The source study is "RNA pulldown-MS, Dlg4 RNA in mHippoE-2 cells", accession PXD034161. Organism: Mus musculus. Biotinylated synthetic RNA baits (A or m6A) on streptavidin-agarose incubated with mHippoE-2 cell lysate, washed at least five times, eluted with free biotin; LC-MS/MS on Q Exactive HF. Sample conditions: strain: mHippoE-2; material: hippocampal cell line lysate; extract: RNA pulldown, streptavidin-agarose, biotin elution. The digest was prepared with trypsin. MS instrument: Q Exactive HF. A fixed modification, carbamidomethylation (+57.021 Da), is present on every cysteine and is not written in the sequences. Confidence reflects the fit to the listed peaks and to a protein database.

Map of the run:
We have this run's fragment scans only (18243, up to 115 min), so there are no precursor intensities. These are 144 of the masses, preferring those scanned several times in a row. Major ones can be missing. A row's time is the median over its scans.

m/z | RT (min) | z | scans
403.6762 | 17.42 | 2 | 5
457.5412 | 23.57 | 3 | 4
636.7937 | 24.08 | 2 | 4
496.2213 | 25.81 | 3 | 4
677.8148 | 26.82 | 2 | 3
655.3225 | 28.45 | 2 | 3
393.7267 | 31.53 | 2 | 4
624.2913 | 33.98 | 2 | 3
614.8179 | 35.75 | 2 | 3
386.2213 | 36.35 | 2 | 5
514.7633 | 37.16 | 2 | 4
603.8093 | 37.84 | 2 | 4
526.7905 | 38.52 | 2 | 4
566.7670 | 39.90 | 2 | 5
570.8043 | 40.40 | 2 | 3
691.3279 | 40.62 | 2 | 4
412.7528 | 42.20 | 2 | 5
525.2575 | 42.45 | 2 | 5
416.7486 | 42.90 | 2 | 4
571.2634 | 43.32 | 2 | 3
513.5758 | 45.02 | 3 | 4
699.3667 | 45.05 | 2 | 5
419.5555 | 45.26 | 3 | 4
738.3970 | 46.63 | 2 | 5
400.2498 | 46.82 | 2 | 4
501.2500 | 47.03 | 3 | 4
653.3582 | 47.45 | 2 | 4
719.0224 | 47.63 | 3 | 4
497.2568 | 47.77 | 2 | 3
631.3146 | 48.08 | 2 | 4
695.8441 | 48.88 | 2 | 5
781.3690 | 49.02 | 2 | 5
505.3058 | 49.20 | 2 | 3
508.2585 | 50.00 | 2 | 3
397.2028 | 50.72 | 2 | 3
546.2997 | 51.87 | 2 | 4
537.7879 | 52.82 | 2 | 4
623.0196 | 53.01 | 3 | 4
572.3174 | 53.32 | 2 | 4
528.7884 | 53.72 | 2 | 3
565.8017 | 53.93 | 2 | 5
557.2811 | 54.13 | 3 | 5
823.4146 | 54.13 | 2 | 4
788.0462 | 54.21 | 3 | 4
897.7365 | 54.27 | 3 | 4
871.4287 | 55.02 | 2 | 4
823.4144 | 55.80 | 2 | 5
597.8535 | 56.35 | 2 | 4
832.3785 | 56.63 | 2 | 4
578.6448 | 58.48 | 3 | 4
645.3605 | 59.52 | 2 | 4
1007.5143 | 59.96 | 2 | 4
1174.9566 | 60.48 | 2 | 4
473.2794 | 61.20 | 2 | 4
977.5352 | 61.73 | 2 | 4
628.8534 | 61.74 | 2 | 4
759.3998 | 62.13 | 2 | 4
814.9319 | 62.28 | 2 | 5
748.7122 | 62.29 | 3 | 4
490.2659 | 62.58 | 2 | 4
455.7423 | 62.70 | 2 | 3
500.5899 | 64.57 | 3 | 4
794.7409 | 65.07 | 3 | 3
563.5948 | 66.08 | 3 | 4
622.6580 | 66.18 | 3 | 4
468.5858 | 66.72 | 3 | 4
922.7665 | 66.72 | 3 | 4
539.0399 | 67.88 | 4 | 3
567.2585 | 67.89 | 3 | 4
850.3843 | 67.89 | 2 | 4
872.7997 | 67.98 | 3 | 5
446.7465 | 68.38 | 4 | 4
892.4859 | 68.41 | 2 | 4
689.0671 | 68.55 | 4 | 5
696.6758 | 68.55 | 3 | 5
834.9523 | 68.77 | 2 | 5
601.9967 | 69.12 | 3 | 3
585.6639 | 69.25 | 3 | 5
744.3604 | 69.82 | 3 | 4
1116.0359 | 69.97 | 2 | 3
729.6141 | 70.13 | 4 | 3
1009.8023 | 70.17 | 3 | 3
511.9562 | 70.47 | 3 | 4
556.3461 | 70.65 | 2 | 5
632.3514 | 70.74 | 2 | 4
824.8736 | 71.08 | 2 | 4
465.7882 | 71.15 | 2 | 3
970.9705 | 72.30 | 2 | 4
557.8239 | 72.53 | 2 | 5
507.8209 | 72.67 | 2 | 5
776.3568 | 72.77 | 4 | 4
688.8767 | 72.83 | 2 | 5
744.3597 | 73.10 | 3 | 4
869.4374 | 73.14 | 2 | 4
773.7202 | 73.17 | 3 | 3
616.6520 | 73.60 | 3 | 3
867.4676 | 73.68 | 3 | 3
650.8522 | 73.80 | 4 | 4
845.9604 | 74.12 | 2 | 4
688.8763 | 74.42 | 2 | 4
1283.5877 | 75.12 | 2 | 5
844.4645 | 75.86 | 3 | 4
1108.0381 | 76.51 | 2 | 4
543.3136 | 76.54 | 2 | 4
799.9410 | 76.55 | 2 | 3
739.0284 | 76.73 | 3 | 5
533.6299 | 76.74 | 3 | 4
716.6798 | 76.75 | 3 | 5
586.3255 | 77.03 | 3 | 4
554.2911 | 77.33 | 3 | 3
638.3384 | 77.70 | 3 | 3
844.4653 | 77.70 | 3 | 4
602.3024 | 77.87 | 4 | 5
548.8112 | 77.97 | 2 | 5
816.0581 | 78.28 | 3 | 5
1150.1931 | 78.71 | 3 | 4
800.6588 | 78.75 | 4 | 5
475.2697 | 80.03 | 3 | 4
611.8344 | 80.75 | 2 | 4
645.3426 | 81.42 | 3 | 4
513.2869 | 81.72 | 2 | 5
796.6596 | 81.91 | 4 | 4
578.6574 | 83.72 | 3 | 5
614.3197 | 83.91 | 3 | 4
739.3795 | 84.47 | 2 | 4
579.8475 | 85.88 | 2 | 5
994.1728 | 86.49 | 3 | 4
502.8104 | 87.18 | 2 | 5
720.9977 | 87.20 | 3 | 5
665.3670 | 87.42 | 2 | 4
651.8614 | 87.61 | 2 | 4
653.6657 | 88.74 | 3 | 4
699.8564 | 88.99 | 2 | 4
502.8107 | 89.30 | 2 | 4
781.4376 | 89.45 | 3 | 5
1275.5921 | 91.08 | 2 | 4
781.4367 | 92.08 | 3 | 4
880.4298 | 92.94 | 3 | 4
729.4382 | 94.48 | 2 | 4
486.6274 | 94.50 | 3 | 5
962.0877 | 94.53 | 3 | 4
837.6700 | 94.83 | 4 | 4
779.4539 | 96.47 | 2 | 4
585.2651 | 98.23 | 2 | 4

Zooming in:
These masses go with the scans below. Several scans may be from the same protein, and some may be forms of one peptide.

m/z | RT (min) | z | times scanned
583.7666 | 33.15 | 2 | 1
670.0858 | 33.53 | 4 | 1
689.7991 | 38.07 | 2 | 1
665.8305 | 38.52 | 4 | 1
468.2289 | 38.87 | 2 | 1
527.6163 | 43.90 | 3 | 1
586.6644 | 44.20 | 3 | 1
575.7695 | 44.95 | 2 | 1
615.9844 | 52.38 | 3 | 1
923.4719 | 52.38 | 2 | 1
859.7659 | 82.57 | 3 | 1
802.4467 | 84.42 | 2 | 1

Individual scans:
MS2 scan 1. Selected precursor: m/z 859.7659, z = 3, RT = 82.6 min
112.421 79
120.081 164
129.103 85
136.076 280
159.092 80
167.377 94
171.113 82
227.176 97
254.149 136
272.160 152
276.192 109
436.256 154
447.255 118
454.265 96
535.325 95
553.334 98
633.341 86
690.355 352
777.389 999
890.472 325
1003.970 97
Ions assigned:
633.341  y(7)
777.389  y(9)
690.355  b(6)
171.113  internal GL
120.081  immonium F
Best hit: MTTSIRQFTSSSSIKGSSGLGGGSSR isolated at M+1 (0.60)
Protein: Keratin, type I cytoskeletal 17 (KRT17, Q04695, Homo sapiens) (or a close relative), a common contaminant, if the peptide is right

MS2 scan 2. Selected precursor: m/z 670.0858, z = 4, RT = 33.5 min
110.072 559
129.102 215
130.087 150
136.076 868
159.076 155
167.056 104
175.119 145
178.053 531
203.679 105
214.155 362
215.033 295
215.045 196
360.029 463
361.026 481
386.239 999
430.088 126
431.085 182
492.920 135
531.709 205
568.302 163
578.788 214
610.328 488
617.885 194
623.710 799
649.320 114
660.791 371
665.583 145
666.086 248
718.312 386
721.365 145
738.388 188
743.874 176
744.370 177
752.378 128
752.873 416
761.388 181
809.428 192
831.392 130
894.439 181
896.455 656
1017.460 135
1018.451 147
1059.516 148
Ions assigned:
386.239  y(4)
610.328  y(6)
738.388  y(7)
809.428  y(8)
896.455  y(9)
1059.516  y(10)
578.788  y(11)²⁺
894.439  y(17)²⁺
761.388  b(13)²⁺
129.102  y(1)-H2O
130.087  y(1)-NH3
721.365  y(7)-NH3
744.370  b(6)-H2O
752.378  b(13)-H2O²⁺
752.873  b(13)-NH3²⁺
214.155  a(2)
665.583  precursor-H2O⁴⁺
159.076  internal SA
110.072  immonium H
136.076  immonium Y
Best hit: QIHM[Oxidation]VHKPGLYNSPYSAQSHPAAK (0.90)
Protein: Sorbin and SH3 domain-containing protein 2 (Sorbs2, Q3UTJ2)

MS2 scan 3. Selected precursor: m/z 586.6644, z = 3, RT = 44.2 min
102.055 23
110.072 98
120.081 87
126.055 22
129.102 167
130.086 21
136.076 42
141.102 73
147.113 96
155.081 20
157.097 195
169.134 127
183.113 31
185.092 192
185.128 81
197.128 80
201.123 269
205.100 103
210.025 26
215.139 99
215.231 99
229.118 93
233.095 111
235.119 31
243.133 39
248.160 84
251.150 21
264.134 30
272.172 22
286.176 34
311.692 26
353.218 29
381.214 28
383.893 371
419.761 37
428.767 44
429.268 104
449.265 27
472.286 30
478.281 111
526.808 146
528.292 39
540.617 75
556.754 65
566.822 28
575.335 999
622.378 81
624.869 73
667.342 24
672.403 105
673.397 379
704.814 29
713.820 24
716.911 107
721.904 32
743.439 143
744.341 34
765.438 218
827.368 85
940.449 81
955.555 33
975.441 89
Ions assigned:
272.172  y(2)
622.378  y(5)
311.692  y(5)²⁺
955.555  y(8)
478.281  y(8)²⁺
526.808  y(9)²⁺
575.335  y(10)²⁺
624.869  y(11)²⁺
673.397  y(12)²⁺
716.911  y(13)²⁺
765.438  y(14)²⁺
229.118  b(2)
566.822  y(10)-NH3²⁺
102.055  a(1)
201.123  a(2)
157.097  internal PS-CO
169.134  internal VP-CO
185.092  internal PS
197.128  internal VP
235.119  internal PH
381.214  internal VPSP
528.292  internal PPPHV
110.072  immonium H
Best hit: EVPSPVPPPHVPPRPR (0.99)
Protein: Sorbin and SH3 domain-containing protein 2 (Sorbs2, Q3UTJ2)

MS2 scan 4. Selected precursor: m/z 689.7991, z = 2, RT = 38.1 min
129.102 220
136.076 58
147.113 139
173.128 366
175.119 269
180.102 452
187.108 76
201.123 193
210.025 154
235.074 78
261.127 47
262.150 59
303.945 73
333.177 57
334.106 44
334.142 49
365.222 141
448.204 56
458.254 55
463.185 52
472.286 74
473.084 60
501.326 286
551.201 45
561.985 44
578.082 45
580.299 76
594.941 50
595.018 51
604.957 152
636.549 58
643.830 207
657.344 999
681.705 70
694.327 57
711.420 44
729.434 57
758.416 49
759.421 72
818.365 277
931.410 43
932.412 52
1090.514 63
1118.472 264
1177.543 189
Ions assigned:
147.113  y(1)
333.177  y(3)
448.204  y(4)
818.365  y(7)
932.412  y(8)
1118.472  y(10)
261.127  b(2)
129.102  y(1)-H2O
Best hit: IM[Oxidation]ADNPSWDGEK (0.99)
Protein: Pre-mRNA-processing-splicing factor 8 (Prpf8, Q99PV0)

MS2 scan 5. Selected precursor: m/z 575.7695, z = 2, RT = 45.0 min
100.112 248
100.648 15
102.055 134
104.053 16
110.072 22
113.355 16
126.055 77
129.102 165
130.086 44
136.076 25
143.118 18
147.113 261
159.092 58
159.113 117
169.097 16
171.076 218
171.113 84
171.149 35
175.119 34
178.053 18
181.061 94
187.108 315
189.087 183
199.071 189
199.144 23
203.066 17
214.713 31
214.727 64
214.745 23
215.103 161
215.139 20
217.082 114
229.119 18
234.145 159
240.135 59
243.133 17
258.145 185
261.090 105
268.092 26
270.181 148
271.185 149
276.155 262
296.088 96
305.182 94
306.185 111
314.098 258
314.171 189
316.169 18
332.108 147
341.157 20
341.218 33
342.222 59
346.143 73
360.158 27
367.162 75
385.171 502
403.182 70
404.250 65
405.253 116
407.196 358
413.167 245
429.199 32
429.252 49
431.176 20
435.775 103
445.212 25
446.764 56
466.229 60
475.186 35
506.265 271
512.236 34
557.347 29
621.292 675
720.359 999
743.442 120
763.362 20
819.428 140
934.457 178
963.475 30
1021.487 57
Ions assigned:
147.113  y(1)
276.155  y(2)
407.196  y(3)
506.265  y(4)
621.292  y(5)
720.359  y(6)
819.428  y(7)
934.457  y(8)
1021.487  y(9)
217.082  b(2)
332.108  b(3)
431.176  b(4)
129.102  y(1)-H2O
130.086  y(1)-NH3
258.145  y(2)-H2O
199.071  b(2)-H2O
314.098  b(3)-H2O
413.167  b(4)-H2O
512.236  b(5)-H2O
102.055  a(1)
189.087  a(2)
403.182  a(4)
171.149  internal VV-CO
187.108  internal DV-CO
199.144  internal VV
203.066  internal SD
215.103  internal DV
261.090  internal ME
314.171  internal DVV
346.143  internal DVM
360.158  internal VME
429.199  internal DVVD
445.212  internal VDVM
475.186  internal DVME
104.053  immonium M
Best hit: ESDVVDVMEK (0.99)
Protein: Sorbin and SH3 domain-containing protein 2 (Sorbs2, Q3UTJ2)

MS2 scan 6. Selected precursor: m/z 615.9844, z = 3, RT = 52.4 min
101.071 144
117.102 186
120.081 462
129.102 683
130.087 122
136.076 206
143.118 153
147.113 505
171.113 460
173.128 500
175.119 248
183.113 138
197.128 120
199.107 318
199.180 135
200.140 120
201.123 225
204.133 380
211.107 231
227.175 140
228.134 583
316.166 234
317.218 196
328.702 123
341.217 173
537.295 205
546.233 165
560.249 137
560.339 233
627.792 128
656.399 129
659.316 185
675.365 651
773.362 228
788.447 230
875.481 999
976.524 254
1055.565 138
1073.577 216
Ions assigned:
147.113  y(1)
204.133  y(2)
317.218  y(3)
560.339  y(6)
675.365  y(7)
788.447  y(8)
875.481  y(9)
976.524  y(10)
1073.577  y(11)
537.295  y(11)²⁺
228.134  b(2)
560.249  b(5)
659.316  b(6)
773.362  b(7)
129.102  y(1)-H2O
130.087  y(1)-NH3
1055.565  y(11)-H2O
211.107  b(2)-NH3
200.140  a(2)
143.118  internal IG-CO
171.113  internal IG
173.128  internal SI-CO
183.113  internal SI-H2O
199.107  internal PT
201.123  internal SI
101.071  immonium Q
Best hit: VQQM[Oxidation]GVNPTSIDSGVIGK (0.99)
Protein: Aprataxin (Aptx, Q7TQC5)

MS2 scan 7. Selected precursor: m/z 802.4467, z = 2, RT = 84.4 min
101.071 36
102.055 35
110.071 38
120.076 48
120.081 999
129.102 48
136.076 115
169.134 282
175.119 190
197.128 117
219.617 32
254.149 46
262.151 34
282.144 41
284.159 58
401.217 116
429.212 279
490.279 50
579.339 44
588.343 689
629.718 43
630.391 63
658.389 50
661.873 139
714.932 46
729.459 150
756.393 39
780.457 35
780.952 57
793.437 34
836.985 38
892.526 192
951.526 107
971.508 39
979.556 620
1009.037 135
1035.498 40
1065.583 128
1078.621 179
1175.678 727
Ions assigned:
175.119  y(1)
630.391  y(5)
729.459  y(6)
892.526  y(7)
979.556  y(8)
490.279  y(8)²⁺
1078.621  y(9)
1175.678  y(10)
588.343  y(10)²⁺
661.873  y(11)²⁺
282.144  b(3)
429.212  b(4)
579.339  y(10)-H2O²⁺
254.149  a(3)
401.217  a(4)
793.437  precursor-H2O²⁺
169.134  internal PV-CO
197.128  internal PV
284.159  internal PVS
101.071  immonium Q
102.055  immonium E
120.081  immonium F
136.076  immonium Y
Best hit: [Gln->pyro-Glu]-QGIFPVSYVEVVKR (0.99)
Protein: Sorbin and SH3 domain-containing protein 2 (Sorbs2, Q3UTJ2)

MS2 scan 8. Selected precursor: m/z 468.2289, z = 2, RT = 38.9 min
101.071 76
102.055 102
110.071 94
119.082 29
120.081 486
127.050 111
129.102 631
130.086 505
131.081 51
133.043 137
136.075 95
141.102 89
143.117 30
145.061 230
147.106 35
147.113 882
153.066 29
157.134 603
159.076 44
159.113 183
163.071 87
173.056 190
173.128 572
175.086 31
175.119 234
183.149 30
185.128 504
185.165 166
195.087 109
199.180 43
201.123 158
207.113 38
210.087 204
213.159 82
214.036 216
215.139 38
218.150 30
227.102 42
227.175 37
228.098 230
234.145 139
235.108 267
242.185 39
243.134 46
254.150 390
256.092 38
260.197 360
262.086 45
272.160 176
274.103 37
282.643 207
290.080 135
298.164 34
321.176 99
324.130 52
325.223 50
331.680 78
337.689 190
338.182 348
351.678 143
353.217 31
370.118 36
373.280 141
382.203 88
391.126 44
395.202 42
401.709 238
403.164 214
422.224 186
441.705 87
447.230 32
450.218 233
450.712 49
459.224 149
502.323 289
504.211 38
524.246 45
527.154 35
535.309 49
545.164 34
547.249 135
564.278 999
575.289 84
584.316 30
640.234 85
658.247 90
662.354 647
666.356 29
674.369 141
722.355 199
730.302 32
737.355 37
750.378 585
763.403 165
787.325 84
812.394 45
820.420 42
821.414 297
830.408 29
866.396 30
Ions assigned:
147.113  y(1)
260.197  y(2)
373.280  y(3)
502.323  y(4)
662.354  y(5)
331.680  y(5)²⁺
763.403  y(6)
382.203  y(6)²⁺
820.420  y(7)
173.056  b(2)
274.103  b(3)
129.102  y(1)-H2O
130.086  y(1)-NH3
242.185  y(2)-H2O
401.709  y(7)-H2O²⁺
256.092  b(3)-H2O
545.164  b(5)-H2O
658.247  b(6)-H2O
145.061  a(2)
459.224  precursor-H2O²⁺
391.126  internal TCE
403.164  internal CEL
504.211  internal TCEL
102.055  immonium E
133.043  immonium C(cam)
Best hit: DGTCELLK (0.99)
Protein: Aprataxin (Aptx, Q7TQC5)
Likely co-fragmented peptide: LASVPEYR/2 at m/z 467.75, with y(1) 175.119, b(2) 185.128, b(3) 272.160, y(2) 338.182, y(4) 564.278, y(6) 750.378, y(7) 821.414

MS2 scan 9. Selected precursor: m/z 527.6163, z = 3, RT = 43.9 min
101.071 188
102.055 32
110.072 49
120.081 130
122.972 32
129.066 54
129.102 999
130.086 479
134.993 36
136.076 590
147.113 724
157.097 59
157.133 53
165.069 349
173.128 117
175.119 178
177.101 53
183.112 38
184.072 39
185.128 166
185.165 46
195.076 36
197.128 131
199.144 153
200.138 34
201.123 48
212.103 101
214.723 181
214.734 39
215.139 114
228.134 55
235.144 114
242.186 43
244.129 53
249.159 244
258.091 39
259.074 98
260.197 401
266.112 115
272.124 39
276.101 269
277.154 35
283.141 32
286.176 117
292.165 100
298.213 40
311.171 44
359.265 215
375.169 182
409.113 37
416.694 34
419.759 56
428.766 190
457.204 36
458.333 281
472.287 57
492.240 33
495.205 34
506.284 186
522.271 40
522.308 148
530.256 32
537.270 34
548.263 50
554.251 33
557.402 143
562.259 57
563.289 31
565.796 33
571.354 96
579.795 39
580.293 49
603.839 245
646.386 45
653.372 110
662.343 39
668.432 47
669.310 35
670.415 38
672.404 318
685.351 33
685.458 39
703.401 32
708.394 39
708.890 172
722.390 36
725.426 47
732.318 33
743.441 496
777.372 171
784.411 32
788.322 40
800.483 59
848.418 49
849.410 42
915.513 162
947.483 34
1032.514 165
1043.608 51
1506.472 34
Ions assigned:
147.113  y(1)
260.197  y(2)
359.265  y(3)
458.333  y(4)
557.402  y(5)
685.458  y(6)
800.483  y(7)
915.513  y(8)
1043.608  y(9)
522.308  y(9)²⁺
603.839  y(10)²⁺
653.372  y(11)²⁺
276.101  b(2)
375.169  b(3)
562.259  b(9)²⁺
129.102  y(1)-H2O
130.086  y(1)-NH3
242.186  y(2)-H2O
668.432  y(6)-NH3
708.394  y(12)-H2O²⁺
708.890  y(12)-NH3²⁺
212.103  b(2)-CH4SO
258.091  b(2)-H2O
259.074  b(2)-NH3
311.171  b(3)-CH4SO
506.284  precursor-CH4SO³⁺
298.213  internal VVV
101.071  immonium Q
136.076  immonium Y
Best hit: M[Oxidation]QVYKDDQVVVIK (0.99)
Protein: Aprataxin (Aptx, Q7TQC5)

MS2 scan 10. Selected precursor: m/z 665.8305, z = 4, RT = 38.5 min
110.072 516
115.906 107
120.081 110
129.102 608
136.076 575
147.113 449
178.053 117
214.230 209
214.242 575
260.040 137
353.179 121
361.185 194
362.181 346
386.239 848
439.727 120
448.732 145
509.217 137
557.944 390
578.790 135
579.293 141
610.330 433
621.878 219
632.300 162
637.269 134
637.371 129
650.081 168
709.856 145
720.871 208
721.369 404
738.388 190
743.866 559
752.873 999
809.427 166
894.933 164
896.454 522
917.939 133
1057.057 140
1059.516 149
Relative to scan 2, the neutral mass is about 17.02 Da lighter. Shared peaks include scan 2's y(4), y(6), y(7), y(8), y(9), y(10) and y(11)²⁺. Moved by the same mass, divided by the ion's charge: that scan's b(13)²⁺ to 752.873.
Ions assigned:
147.113  y(1)
386.239  y(4)
610.330  y(6)
738.388  y(7)
809.427  y(8)
896.454  y(9)
448.732  y(9)²⁺
1059.516  y(10)
578.790  y(11)²⁺
362.181  b(3)
509.217  b(4)
752.873  b(13)²⁺
129.102  y(1)-H2O
721.369  y(7)-NH3
361.185  y(7)-NH3²⁺
439.727  y(9)-H2O²⁺
743.866  b(13)-H2O²⁺
917.939  b(16)-NH3²⁺
632.300  internal PGLYNS
110.072  immonium H
136.076  immonium Y
579.293  y(11)²⁺ M+1
Best hit: [Gln->pyro-Glu]-QIHM[Oxidation]VHKPGLYNSPYSAQSHPAAK (0.90)
Protein: Sorbin and SH3 domain-containing protein 2 (Sorbs2, Q3UTJ2)

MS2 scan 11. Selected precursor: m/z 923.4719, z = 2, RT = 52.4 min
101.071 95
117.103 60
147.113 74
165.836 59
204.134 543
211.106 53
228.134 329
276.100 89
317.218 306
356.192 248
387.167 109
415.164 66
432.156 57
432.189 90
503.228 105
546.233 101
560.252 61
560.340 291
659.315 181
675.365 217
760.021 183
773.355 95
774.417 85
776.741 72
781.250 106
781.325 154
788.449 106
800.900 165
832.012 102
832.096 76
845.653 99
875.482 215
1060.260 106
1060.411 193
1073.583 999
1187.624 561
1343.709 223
The same neutral mass as scan 6, at another charge and at about the same time. Recurring here: scan 6's y(1), y(2), y(3), y(6), y(7), y(8), y(9) and y(11).
Ions assigned:
147.113  y(1)
204.134  y(2)
317.218  y(3)
560.340  y(6)
675.365  y(7)
788.449  y(8)
875.482  y(9)
1073.583  y(11)
1187.624  y(12)
1343.709  y(14)
228.134  b(2)
356.192  b(3)
503.228  b(4)
560.252  b(5)
659.315  b(6)
773.355  b(7)
800.900  y(16)-H2O²⁺
211.106  b(2)-NH3
276.100  internal QM[Oxidation]
432.189  internal QM[Oxidation]GV
101.071  immonium Q
Best hit: VQQM[Oxidation]GVNPTSIDSGVIGK (0.99)
Protein: Aprataxin (Aptx, Q7TQC5)

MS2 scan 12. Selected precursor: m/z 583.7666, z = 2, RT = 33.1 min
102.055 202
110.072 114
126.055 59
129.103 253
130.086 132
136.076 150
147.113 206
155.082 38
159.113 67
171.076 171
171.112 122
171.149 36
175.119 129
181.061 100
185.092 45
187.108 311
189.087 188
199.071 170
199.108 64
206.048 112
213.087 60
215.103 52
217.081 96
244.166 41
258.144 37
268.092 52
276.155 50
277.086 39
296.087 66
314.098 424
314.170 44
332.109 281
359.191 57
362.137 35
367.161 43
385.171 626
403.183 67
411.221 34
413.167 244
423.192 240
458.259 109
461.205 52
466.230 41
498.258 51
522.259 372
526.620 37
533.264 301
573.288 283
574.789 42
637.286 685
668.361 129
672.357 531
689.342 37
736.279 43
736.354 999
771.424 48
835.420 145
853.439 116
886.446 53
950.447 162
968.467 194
Relative to scan 5, this peptide measures about 15.99 Da heavier. Recurring here: that scan's b(2), b(3), y(1) and y(2). Moved by the same mass: scan 5's y(3) to 423.192, y(4) to 522.259, y(5) to 637.286, y(6) to 736.354, y(7) to 835.420.
Ions assigned:
147.113  y(1)
276.155  y(2)
423.192  y(3)
522.259  y(4)
637.286  y(5)
736.354  y(6)
835.420  y(7)
950.447  y(8)
217.081  b(2)
332.109  b(3)
129.103  y(1)-H2O
130.086  y(1)-NH3
258.144  y(2)-H2O
359.191  y(3)-CH4SO
458.259  y(4)-CH4SO
573.288  y(5)-CH4SO
672.357  y(6)-CH4SO
771.424  y(7)-CH4SO
886.446  y(8)-CH4SO
199.071  b(2)-H2O
314.098  b(3)-H2O
413.167  b(4)-H2O
102.055  a(1)
189.087  a(2)
187.108  internal DV-CO
215.103  internal DV
277.086  internal M[Oxidation]E
314.170  internal DVV
362.137  internal DVM[Oxidation]
461.205  internal VDVM[Oxidation]
Best hit: ESDVVDVM[Oxidation]EK (0.99)
Protein: Sorbin and SH3 domain-containing protein 2 (Sorbs2, Q3UTJ2)
Likely co-fragmented peptide: TPDGQGLSTYK/2 at m/z 583.79, with b(2) 199.108, y(3) 411.221, y(4) 498.258, y(6) 668.361, y(8) 853.439, y(9) 968.467

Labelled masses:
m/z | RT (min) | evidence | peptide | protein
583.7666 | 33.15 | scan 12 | ESDVVDVM[Oxidation]EK | Sorbs2
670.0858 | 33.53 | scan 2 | QIHM[Oxidation]VHKPGLYNSPYSAQSHPAAK | Sorbs2
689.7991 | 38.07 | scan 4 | IM[Oxidation]ADNPSWDGEK | Prpf8
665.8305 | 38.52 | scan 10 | [Gln->pyro-Glu]-QIHM[Oxidation]VHKPGLYNSPYSAQSHPAAK | Sorbs2
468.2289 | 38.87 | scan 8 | DGTCELLK | Aptx
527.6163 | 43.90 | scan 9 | M[Oxidation]QVYKDDQVVVIK | Aptx
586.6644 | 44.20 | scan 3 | EVPSPVPPPHVPPRPR | Sorbs2
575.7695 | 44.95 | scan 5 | ESDVVDVMEK | Sorbs2
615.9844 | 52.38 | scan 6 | VQQM[Oxidation]GVNPTSIDSGVIGK | Aptx
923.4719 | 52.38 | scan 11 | VQQM[Oxidation]GVNPTSIDSGVIGK | Aptx
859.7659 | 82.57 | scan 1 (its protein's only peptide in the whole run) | MTTSIRQFTSSSSIKGSSGLGGGSSR isolated at M+1 (uncertain) | KRT17 of Homo sapiens (or a close relative), a contaminant, if the peptide is right (rests on one peptide)
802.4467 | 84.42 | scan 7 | [Gln->pyro-Glu]-QGIFPVSYVEVVKR | Sorbs2

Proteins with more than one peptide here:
- Scans 2, 3, 5, 7, 10 and 12: 4 peptides of Sorbin and SH3 domain-containing protein 2 (Sorbs2, Q3UTJ2). These scans cover residues 204-227, 248-263, 1066-1079 and 1144-1153 of its 1180 residues.
- Scans 6, 8, 9 and 11: 3 peptides of Aprataxin (Aptx, Q7TQC5). These scans cover residues 64-81, 180-192 and 307-314 of its 342 residues.